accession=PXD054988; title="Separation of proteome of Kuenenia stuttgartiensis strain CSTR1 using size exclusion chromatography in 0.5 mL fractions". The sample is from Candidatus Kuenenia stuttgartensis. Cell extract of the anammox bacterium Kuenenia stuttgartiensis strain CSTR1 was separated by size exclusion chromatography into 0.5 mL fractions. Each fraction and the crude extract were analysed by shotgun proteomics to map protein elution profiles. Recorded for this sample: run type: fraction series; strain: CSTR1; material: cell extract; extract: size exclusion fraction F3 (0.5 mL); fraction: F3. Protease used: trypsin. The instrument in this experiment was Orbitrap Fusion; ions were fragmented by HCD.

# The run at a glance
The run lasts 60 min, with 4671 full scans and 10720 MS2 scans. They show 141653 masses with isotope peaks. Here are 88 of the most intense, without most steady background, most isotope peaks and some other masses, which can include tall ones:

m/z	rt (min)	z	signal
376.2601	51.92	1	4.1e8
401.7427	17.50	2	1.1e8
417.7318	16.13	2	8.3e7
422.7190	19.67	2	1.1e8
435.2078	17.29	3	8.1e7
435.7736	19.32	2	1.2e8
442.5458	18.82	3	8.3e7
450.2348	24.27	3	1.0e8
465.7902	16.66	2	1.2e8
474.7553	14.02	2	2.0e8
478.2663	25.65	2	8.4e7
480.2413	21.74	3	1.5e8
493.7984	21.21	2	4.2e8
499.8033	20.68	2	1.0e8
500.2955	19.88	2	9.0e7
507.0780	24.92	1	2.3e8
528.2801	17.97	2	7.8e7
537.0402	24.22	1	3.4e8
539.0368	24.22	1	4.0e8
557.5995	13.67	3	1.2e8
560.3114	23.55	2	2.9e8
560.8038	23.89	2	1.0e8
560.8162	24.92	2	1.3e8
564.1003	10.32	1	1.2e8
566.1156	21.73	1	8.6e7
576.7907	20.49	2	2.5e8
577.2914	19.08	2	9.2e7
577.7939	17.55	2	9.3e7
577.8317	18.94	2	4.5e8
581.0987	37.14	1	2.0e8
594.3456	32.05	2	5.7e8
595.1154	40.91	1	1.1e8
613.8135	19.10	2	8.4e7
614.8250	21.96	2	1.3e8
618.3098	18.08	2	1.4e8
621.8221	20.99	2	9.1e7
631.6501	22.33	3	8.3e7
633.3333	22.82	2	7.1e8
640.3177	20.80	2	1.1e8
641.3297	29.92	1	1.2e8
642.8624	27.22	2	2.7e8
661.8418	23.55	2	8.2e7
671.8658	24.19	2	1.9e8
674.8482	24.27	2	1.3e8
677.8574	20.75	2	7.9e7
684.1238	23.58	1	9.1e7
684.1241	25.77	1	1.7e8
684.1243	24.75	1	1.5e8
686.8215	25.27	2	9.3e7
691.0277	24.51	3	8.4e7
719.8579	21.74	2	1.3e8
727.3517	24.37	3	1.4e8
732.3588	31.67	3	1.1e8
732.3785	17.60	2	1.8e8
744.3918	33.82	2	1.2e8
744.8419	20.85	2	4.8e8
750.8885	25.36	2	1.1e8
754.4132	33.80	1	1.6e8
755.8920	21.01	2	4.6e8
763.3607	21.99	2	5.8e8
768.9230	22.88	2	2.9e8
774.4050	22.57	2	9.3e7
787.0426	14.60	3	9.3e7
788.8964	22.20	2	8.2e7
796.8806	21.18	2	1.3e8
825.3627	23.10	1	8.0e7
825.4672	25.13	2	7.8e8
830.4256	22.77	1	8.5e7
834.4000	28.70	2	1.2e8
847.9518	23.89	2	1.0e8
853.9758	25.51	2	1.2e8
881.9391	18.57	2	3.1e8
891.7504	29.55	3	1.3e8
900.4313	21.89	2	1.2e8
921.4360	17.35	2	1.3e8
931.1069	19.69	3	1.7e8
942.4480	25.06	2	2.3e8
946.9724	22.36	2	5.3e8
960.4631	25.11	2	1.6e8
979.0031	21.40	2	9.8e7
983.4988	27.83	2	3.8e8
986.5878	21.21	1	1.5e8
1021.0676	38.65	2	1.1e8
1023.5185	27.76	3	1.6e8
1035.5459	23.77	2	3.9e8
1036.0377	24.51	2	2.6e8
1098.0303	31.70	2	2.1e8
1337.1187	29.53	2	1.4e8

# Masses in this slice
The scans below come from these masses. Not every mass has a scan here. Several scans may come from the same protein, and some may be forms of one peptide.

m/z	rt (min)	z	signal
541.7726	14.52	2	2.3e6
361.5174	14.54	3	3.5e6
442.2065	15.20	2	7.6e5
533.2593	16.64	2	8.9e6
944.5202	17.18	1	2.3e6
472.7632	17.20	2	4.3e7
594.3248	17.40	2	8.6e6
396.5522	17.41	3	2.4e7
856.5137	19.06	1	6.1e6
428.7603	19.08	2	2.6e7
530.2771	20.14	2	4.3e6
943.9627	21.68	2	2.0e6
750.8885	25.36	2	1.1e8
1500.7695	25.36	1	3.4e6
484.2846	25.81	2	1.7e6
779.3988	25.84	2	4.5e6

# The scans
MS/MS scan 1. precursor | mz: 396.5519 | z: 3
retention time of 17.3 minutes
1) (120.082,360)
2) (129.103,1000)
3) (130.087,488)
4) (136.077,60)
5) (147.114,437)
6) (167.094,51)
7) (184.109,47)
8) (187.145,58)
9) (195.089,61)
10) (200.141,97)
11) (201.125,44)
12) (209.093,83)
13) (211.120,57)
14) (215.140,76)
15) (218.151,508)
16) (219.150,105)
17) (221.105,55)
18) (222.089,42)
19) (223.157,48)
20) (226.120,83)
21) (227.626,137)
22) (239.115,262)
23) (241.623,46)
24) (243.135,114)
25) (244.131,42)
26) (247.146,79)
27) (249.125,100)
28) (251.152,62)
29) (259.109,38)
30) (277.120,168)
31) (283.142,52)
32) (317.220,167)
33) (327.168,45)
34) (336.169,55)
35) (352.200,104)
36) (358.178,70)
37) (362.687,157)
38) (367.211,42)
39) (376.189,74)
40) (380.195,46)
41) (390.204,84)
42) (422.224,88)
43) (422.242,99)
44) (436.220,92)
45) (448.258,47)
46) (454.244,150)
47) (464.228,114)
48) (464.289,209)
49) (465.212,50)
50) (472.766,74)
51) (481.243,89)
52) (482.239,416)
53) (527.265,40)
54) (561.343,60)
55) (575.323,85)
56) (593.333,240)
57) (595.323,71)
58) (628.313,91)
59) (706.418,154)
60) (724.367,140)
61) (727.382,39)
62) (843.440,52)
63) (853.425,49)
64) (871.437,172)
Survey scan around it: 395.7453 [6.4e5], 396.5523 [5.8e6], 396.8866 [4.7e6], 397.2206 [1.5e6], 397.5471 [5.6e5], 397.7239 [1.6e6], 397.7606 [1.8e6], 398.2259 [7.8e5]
Possible sequences:
* DKTHIEFVAK: 0.99
Peak annotations: 120.082: F immonium, 129.103: y1-H2O, 130.087: y1-NH3, 147.114: y1, 200.141: y2-H2O, 201.125: y2-NH3, 211.120: int(TH-CO), 215.140: int(IE-CO), 218.151: y2, 219.150: int(FV-CO), 221.105: int(TH-H2O), 223.157: int(HI-CO), 226.120: b2-H2O, 239.115: int(TH), 241.623: b4²⁺, 243.135: int(IE), 244.131: b2, 247.146: int(FV), 249.125: int(EF-CO), 251.152: int(HI), 259.109: int(EF-H2O), 277.120: int(EF), 317.220: y3, 327.168: b3-H2O, 352.200: int(THI), 358.178: int(EFV-H2O), 362.687: b6²⁺, 367.211: int(KTH), 376.189: int(EFV), 380.195: int(HIE), 390.204: int(IEF), 422.242: y7²⁺, 436.220: b7²⁺, 454.244: a4, 464.228: b4-H2O, 464.289: y4, 465.212: b4-NH3, 472.766: y8²⁺, 481.243: int(THIE), 482.239: b4, 527.265: int(HIEF), 575.323: y5-H2O, 593.333: y5, 595.323: b5, 706.418: y6, 724.367: b6, 843.440: a7, 853.425: b7-H2O, 871.437: b7

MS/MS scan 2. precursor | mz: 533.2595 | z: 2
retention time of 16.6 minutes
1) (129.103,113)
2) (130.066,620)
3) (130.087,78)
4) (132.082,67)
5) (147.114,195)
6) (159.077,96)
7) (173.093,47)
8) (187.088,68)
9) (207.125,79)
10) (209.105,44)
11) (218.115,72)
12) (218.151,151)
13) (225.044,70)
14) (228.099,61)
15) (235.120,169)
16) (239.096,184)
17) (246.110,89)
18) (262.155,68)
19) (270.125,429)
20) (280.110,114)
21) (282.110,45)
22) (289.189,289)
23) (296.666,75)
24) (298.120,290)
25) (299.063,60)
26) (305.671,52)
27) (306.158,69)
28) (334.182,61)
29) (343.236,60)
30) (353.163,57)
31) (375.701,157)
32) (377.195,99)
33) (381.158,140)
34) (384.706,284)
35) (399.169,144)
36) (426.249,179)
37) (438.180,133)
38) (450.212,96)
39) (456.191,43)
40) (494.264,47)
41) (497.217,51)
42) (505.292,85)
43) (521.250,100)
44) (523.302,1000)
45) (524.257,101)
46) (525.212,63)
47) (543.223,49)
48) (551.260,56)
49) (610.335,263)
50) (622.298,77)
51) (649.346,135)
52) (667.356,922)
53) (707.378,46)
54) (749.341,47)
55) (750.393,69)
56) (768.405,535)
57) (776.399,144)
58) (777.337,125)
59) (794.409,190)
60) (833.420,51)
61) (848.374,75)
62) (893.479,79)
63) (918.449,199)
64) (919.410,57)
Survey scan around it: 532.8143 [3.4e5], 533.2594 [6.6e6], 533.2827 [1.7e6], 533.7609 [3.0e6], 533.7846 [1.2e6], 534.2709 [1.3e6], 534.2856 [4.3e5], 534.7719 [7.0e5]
Possible sequences:
* [-17.0265]-QWTGSPHAAK: 0.99
Peak annotations: 129.103: y1-H2O, 130.087: y1-NH3, 147.114: y1, 159.077: int(TG), 207.125: int(PH-CO), 209.105: int(HA), 218.151: y2, 228.099: int(TGS-H2O), 235.120: int(PH), 246.110: int(TGS), 262.155: y5²⁺, 270.125: a2, 280.110: b2-H2O, 289.189: y3, 296.666: y6-H2O²⁺, 298.120: b2, 305.671: y6²⁺, 306.158: int(PHA), 334.182: y7²⁺, 375.701: y8-H2O²⁺, 377.195: int(PHAA), 381.158: b3-H2O, 384.706: y8²⁺, 399.169: b3, 426.249: y4, 438.180: b4-H2O, 456.191: b4, 523.302: y5, 524.257: precursor-H2O²⁺, 525.212: b5-H2O, 543.223: b5, 610.335: y6, 649.346: y7-H2O, 667.356: y7, 749.341: a7, 750.393: y8-H2O, 768.405: y8, 777.337: b7, 848.374: b8, 919.410: b9

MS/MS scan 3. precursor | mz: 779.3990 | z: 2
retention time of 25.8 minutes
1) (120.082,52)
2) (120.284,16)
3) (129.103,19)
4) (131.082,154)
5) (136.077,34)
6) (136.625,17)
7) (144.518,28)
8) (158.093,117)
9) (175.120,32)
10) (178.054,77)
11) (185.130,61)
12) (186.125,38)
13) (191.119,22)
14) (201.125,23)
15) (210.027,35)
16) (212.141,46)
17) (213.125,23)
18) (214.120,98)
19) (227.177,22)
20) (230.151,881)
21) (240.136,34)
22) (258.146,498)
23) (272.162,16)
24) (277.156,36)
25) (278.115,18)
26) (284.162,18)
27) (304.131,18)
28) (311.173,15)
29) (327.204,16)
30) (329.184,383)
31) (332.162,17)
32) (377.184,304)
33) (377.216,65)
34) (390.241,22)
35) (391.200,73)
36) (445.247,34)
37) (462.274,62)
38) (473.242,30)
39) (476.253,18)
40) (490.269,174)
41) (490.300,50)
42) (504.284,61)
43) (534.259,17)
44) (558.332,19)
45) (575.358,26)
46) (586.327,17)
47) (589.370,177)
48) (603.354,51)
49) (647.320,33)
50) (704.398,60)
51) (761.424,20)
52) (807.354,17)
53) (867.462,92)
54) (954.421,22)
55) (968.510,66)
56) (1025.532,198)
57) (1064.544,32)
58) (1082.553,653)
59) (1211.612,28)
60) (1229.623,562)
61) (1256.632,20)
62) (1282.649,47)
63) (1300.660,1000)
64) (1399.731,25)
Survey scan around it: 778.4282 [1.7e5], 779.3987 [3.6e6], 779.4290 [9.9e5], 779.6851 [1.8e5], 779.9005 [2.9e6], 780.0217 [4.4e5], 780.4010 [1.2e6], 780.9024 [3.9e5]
Possible sequences:
* [+57.0215]-TVAFGGTYDVITTR: 0.80
Peak annotations: 120.082: F immonium, 131.082: a1, 136.077: Y immonium, 158.093: y1-NH3, 175.120: y1, 230.151: a2, 240.136: b2-H2O, 258.146: b2, 311.173: b3-H2O, 329.184: b3, 377.216: y3, 476.253: b4, 490.300: y4, 589.370: y5, 704.398: y6, 867.462: y7, 968.510: y8, 1025.532: y9, 1064.544: y10-H2O, 1082.553: y10, 1211.612: y11-H2O, 1229.623: y11, 1282.649: b12, 1300.660: y12, 1399.731: y13

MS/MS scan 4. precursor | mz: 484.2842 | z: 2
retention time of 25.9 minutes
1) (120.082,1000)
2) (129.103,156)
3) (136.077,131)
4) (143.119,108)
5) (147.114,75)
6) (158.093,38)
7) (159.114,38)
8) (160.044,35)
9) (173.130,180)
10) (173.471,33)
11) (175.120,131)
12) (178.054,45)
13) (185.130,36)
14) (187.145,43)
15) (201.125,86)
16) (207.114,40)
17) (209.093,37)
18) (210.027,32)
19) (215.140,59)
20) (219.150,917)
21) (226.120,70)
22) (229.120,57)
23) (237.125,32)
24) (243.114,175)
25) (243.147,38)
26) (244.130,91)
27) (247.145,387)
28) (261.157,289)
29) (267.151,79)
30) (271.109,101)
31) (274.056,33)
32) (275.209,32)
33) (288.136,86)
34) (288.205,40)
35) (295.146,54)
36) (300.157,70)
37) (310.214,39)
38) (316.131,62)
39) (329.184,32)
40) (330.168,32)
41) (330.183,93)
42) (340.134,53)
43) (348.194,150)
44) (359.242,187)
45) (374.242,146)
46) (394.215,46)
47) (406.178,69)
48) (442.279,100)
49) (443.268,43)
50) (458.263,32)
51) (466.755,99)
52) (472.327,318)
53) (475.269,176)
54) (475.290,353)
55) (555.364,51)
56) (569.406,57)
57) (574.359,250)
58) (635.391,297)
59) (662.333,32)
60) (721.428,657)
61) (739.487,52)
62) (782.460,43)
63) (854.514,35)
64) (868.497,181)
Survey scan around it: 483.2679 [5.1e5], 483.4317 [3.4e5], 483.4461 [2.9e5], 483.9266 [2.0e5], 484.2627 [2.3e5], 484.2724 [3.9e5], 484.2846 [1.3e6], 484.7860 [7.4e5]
Possible sequences:
* VFFVTLNK: 0.99
Peak annotations: 120.082: F immonium, 129.103: y1-H2O, 147.114: y1, 173.130: int(VT-CO), 187.145: int(TL-CO), 201.125: int(VT), 215.140: int(TL), 219.150: a2, 243.147: y2-H2O, 244.130: y2-NH3, 247.145: b2, 261.157: y2, 267.151: int(FF-CO), 295.146: int(FF), 329.184: int(TLN), 330.183: int(FVT-H2O), 348.194: int(FVT), 374.242: y3, 394.215: b3, 458.263: y4-NH3, 475.269: b4-H2O, 475.290: y4, 574.359: y5, 721.428: y6, 868.497: y7

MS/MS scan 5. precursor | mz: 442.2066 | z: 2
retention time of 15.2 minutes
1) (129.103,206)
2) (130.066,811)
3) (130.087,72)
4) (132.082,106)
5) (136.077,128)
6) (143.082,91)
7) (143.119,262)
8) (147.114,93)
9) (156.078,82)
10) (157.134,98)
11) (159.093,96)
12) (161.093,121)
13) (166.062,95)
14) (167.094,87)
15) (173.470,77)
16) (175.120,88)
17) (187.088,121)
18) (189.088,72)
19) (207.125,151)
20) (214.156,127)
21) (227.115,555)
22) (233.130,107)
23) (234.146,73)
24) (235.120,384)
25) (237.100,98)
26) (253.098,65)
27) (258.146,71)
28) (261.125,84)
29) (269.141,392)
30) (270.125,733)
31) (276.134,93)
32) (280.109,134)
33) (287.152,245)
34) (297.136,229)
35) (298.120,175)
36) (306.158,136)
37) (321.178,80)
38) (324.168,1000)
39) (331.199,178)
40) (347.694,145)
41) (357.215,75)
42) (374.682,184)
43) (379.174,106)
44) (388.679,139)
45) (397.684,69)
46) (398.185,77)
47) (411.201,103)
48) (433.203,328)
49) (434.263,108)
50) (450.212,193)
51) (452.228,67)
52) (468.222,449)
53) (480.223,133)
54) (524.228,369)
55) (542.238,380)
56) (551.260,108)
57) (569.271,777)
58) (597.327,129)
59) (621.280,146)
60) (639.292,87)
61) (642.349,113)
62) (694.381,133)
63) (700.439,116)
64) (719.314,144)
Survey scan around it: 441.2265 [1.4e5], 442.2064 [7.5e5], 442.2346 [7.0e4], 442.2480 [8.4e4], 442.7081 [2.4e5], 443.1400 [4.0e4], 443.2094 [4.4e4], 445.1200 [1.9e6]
Possible sequences:
* QWTGSPHA: 0.99
Peak annotations: 159.093: W immonium, 207.125: int(PH-CO), 227.115: y2, 235.120: int(PH), 276.134: y6-H2O²⁺, 287.152: a2, 297.136: b2-H2O, 298.120: b2-NH3, 306.158: y3-H2O, 324.168: y3, 379.174: int(GSPH), 388.679: b7-H2O²⁺, 397.684: b7²⁺, 398.185: b3-H2O, 411.201: y4, 433.203: precursor-H2O²⁺, 450.212: y5-H2O, 468.222: y5, 542.238: b5-H2O, 551.260: y6-H2O, 569.271: y6, 639.292: b6-H2O

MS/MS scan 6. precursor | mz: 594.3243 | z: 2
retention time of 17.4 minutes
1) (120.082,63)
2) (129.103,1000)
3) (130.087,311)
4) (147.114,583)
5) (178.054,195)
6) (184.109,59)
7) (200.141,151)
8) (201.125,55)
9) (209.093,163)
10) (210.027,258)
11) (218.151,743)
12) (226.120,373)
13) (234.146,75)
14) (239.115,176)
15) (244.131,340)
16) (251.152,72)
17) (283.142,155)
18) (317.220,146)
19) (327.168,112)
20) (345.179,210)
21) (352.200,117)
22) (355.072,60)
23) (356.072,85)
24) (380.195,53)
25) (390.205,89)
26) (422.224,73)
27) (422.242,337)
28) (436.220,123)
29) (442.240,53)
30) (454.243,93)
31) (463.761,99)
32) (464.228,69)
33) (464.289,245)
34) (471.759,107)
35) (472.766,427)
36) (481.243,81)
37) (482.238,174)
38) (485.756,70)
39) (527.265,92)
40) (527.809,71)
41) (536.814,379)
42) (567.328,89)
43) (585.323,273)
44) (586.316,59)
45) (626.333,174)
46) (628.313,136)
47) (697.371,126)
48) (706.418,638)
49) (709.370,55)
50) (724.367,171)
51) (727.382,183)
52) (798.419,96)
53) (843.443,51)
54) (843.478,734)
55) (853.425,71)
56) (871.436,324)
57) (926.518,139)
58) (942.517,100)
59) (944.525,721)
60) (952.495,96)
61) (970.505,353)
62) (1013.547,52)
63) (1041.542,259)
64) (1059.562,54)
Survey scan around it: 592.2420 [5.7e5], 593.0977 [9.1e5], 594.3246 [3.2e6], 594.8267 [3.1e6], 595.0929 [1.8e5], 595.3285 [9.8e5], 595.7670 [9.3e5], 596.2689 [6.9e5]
Same neutral mass as scan 1, in a different charge state and at about the same time. Recurring here: that scan's b7²⁺, y1, y2, y3, y4, y6, y7²⁺ and y8²⁺.
Possible sequences:
* DKTHIEFVAK: 0.99
Peak annotations: 120.082: F immonium, 129.103: y1-H2O, 130.087: y1-NH3, 147.114: y1, 200.141: y2-H2O, 201.125: y2-NH3, 218.151: y2, 226.120: b2-H2O, 239.115: int(TH), 244.131: b2, 251.152: int(HI), 317.220: y3, 327.168: b3-H2O, 345.179: b3, 352.200: int(THI), 380.195: int(HIE), 390.205: int(IEF), 422.242: y7²⁺, 436.220: b7²⁺, 454.243: a4, 463.761: y8-H2O²⁺, 464.228: b4-H2O, 464.289: y4, 472.766: y8²⁺, 481.243: int(THIE), 482.238: b4, 485.756: b8²⁺, 527.265: int(HIEF), 527.809: y9-H2O²⁺, 536.814: y9²⁺, 585.323: precursor-H2O²⁺, 706.418: y6, 724.367: b6, 843.443: a7, 843.478: y7, 853.425: b7-H2O, 871.436: b7, 926.518: y8-H2O, 944.525: y8, 952.495: b8-H2O, 970.505: b8, 1013.547: a9, 1041.542: b9

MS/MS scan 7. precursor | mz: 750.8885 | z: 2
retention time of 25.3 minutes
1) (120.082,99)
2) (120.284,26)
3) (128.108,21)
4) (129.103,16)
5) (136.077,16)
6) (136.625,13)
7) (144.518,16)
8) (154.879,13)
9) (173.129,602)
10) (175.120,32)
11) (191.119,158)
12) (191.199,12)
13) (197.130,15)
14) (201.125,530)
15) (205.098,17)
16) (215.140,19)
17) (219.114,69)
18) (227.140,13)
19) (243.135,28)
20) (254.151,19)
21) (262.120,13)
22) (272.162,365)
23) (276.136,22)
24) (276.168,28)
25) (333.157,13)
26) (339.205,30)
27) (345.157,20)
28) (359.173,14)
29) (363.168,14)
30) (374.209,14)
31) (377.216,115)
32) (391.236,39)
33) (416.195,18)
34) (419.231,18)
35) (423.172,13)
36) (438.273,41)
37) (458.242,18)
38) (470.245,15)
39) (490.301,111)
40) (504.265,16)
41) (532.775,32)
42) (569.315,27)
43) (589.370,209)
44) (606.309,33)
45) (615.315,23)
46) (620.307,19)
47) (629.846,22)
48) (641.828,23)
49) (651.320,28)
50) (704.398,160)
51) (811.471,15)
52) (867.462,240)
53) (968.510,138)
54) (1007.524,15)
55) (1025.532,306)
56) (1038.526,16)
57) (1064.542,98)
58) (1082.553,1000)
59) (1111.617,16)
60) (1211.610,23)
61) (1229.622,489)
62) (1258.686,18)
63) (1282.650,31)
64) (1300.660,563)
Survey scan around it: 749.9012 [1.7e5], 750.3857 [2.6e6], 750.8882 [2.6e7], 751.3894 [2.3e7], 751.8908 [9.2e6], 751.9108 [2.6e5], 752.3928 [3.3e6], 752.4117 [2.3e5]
Possible sequences:
* TVAFGGTYDVITTR: 0.99
Peak annotations: 120.082: F immonium, 136.077: Y immonium, 173.129: a2, 175.120: y1, 191.119: int(AF-CO), 197.130: int(IT-H2O), 201.125: b2, 205.098: int(FG), 215.140: int(IT), 219.114: int(AF), 254.151: b3-H2O, 262.120: int(FGG), 272.162: b3, 276.136: int(AFG), 276.168: y2, 333.157: int(AFGG), 363.168: int(FGGT), 377.216: y3, 391.236: a4, 419.231: b4, 458.242: b5-H2O, 490.301: y4, 504.265: y9-H2O²⁺, 532.775: y10-H2O²⁺, 589.370: y5, 606.309: y11-H2O²⁺, 615.315: y11²⁺, 641.828: y12-H2O²⁺, 704.398: y6, 867.462: y7, 968.510: y8, 1007.524: y9-H2O, 1025.532: y9, 1064.542: y10-H2O, 1082.553: y10, 1211.610: y11-H2O, 1229.622: y11, 1282.650: y12-H2O, 1300.660: y12

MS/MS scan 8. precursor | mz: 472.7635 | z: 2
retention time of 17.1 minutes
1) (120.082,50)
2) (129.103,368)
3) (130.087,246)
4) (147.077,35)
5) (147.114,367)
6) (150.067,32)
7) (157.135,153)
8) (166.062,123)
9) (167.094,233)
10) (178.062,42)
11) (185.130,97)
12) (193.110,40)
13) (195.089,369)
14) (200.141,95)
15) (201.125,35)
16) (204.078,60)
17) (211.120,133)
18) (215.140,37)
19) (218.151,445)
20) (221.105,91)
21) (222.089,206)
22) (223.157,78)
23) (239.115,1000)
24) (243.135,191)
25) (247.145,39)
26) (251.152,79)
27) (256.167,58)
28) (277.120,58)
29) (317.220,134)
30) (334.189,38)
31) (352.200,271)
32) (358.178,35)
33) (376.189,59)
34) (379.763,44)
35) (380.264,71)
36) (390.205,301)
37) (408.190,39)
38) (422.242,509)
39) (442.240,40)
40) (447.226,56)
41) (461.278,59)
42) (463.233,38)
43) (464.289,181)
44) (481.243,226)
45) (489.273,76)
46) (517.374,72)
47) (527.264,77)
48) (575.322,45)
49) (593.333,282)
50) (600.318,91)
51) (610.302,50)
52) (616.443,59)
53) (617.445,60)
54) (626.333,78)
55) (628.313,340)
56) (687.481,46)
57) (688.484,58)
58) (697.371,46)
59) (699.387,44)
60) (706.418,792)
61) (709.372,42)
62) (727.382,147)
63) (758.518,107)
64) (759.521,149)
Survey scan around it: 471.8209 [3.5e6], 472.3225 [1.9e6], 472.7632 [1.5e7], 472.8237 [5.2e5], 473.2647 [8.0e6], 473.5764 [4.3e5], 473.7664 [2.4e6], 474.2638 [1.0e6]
Compared with scan 1, the neutral mass is about 243.12 Da lighter. The peaks in common include that scan's y1, y2, y3, y4, y5, y6 and y7²⁺. Moved by the same mass: scan 1's b4 to 239.115 (b2 here), b5 to 352.200 (b3 here), b6 to 481.243 (b4 here), b7 to 628.313 (b5 here).
Possible sequences:
* THIEFVAK: 0.99
Peak annotations: 120.082: F immonium, 129.103: y1-H2O, 130.087: y1-NH3, 147.114: y1, 200.141: y2-H2O, 201.125: y2-NH3, 211.120: a2, 215.140: int(IE-CO), 218.151: y2, 221.105: b2-H2O, 223.157: int(HI-CO), 239.115: b2, 243.135: int(IE), 247.145: int(FV), 251.152: int(HI), 277.120: int(EF), 317.220: y3, 334.189: b3-H2O, 352.200: b3, 358.178: int(EFV-H2O), 376.189: int(EFV), 390.205: int(IEF), 422.242: y7²⁺, 447.226: int(EFVA), 463.233: b4-H2O, 464.289: y4, 481.243: b4, 489.273: int(IEFV), 527.264: int(HIEF), 575.322: y5-H2O, 593.333: y5, 600.318: a5, 610.302: b5-H2O, 628.313: b5, 699.387: a6, 706.418: y6, 709.372: b6-H2O, 727.382: b6

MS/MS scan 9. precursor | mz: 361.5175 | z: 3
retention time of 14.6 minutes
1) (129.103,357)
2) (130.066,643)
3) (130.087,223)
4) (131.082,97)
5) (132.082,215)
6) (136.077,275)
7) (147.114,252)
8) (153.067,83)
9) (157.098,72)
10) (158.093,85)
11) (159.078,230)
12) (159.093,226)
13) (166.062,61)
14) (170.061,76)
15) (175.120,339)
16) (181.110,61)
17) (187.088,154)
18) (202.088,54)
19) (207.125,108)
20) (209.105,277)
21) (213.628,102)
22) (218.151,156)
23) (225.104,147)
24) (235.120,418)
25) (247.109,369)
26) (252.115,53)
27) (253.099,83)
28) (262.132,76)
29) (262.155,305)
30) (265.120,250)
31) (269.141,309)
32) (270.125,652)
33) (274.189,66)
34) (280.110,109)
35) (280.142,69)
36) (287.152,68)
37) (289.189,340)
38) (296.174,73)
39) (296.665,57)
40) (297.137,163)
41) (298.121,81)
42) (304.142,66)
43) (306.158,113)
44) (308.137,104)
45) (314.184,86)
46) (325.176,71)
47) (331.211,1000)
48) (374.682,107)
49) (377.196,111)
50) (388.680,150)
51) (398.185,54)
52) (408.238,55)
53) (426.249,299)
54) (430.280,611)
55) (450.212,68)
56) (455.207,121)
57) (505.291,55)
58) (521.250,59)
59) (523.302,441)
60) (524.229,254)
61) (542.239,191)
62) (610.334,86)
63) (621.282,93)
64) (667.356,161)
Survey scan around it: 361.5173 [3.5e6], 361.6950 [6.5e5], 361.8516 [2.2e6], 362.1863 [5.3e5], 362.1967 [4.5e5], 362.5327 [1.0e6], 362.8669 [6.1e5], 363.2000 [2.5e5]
Against scan 2, the neutral mass is about 17.03 Da heavier. The peaks in common include scan 2's y1, y2, y3, y4, y5, y5²⁺, y6 and y7.
Possible sequences:
* QWTGSPHAAK: 0.99
Peak annotations: 129.103: y1-H2O, 130.087: y1-NH3, 147.114: y1, 159.093: W immonium, 213.628: y4²⁺, 218.151: y2, 262.155: y5²⁺, 280.142: int(HAA), 287.152: a2, 289.189: y3, 296.665: y6-H2O²⁺, 297.137: b2-H2O, 298.121: b2-NH3, 306.158: int(PHA), 325.176: y7-H2O²⁺, 377.196: int(PHAA), 388.680: b7-H2O²⁺, 398.185: b3-H2O, 408.238: y4-H2O, 426.249: y4, 455.207: b4-H2O, 523.302: y5, 542.239: b5-H2O, 610.334: y6, 667.356: y7

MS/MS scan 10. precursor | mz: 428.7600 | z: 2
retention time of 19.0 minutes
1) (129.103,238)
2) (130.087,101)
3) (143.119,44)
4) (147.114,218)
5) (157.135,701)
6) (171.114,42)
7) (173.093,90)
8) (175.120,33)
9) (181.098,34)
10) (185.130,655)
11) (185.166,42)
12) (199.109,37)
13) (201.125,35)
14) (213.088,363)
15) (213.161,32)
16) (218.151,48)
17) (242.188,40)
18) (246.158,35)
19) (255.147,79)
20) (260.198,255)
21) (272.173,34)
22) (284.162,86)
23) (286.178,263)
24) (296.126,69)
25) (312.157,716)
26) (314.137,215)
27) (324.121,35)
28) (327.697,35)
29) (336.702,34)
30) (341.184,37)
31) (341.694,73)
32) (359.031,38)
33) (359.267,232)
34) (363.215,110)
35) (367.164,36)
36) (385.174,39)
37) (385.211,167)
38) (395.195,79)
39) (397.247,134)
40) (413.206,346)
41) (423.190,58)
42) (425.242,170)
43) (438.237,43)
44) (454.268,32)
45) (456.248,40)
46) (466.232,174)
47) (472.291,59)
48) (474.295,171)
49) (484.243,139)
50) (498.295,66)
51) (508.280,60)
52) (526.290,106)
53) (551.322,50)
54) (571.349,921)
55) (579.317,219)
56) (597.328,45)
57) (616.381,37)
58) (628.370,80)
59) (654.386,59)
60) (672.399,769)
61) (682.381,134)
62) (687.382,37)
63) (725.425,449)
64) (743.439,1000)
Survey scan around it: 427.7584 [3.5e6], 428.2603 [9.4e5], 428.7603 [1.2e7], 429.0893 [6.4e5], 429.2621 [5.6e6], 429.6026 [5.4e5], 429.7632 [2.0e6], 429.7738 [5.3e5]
Possible sequences:
* IATPDVIK: 0.99
Peak annotations: 129.103: y1-H2O, 130.087: y1-NH3, 147.114: y1, 157.135: a2, 171.114: int(TP-CO), 173.093: int(AT), 181.098: int(TP-H2O), 185.130: b2, 185.166: int(VI-CO), 199.109: int(TP), 213.088: int(PD), 213.161: int(VI), 242.188: y2-H2O, 260.198: y2, 286.178: b3, 296.126: int(TPD-H2O), 312.157: int(PDV), 314.137: int(TPD), 327.697: y6-H2O²⁺, 336.702: y6²⁺, 359.267: y3, 363.215: y7-H2O²⁺, 385.174: int(ATPD), 413.206: int(TPDV), 425.242: int(PDVI), 474.295: y4, 571.349: y5, 579.317: b6-H2O, 597.328: b6, 654.386: y6-H2O, 672.399: y6, 725.425: y7-H2O, 743.439: y7

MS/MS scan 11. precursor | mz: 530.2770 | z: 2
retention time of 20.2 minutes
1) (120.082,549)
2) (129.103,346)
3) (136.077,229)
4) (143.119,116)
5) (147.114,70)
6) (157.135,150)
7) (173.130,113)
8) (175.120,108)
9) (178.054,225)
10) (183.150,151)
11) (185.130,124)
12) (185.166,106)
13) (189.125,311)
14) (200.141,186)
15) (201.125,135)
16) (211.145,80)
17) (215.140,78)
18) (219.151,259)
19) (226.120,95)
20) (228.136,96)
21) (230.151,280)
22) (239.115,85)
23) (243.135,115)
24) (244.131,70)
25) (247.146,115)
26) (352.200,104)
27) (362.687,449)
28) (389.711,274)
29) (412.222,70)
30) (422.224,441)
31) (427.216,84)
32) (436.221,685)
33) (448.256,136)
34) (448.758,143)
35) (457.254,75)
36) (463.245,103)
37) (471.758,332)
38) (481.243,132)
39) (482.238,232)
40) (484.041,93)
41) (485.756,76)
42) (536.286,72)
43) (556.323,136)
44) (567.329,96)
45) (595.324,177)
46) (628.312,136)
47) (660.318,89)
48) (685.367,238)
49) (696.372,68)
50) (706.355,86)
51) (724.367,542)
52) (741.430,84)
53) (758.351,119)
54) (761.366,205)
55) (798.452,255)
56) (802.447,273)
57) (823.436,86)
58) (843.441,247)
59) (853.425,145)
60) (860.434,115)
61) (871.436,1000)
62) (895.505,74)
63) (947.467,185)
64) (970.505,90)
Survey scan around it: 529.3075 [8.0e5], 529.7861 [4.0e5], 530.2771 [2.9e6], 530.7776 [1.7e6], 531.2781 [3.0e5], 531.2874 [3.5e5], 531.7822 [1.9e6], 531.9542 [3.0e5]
Relative to scan 1, the neutral mass is about 128.09 Da lighter. The peaks in common include scan 1's b2, b4, b5, b6, b6²⁺, b7 and b7²⁺. Shifted by that mass: that scan's y3 to 189.125 (y2 here).
Possible sequences:
* DKTHIEFVA: 0.99
Peak annotations: 120.082: F immonium, 189.125: y2, 226.120: b2-H2O, 244.131: b2, 352.200: int(THI), 362.687: b6²⁺, 427.216: b7-H2O²⁺, 436.221: b7²⁺, 481.243: int(THIE), 482.238: b4, 485.756: b8²⁺, 567.329: a5, 595.324: b5, 696.372: a6, 706.355: b6-H2O, 724.367: b6, 843.441: a7, 853.425: b7-H2O, 871.436: b7, 970.505: b8

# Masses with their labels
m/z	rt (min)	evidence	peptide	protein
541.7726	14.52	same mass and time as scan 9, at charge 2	QWTGSPHAAK	torC
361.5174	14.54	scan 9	QWTGSPHAAK	torC
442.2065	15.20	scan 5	QWTGSPHA	torC
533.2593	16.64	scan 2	[-17.0265]-QWTGSPHAAK	torC
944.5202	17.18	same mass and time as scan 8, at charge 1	THIEFVAK	torC
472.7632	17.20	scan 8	THIEFVAK	torC
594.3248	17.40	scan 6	DKTHIEFVAK	torC
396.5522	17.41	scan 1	DKTHIEFVAK	torC
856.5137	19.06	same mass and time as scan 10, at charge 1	IATPDVIK	torC
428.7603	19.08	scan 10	IATPDVIK	torC
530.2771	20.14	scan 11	DKTHIEFVA	torC
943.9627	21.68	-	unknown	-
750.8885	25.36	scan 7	TVAFGGTYDVITTR	torC
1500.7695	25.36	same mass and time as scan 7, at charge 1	TVAFGGTYDVITTR	torC
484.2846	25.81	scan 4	VFFVTLNK	torC
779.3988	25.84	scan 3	[+57.0215]-TVAFGGTYDVITTR (uncertain)	torC, if the peptide is right

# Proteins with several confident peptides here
- Scans 1, 2, 4, 5, 6, 7, 8, 9, 10 and 11: 8 peptides of Putative undeca heme containing cytochrome c protein (torC, Q1Q0V4, Kuenenia stuttgartiensis). These scans cover residues 28-35, 135-144, 202-219 and 267-280 of its 404 residues. Scan 3 may belong here too.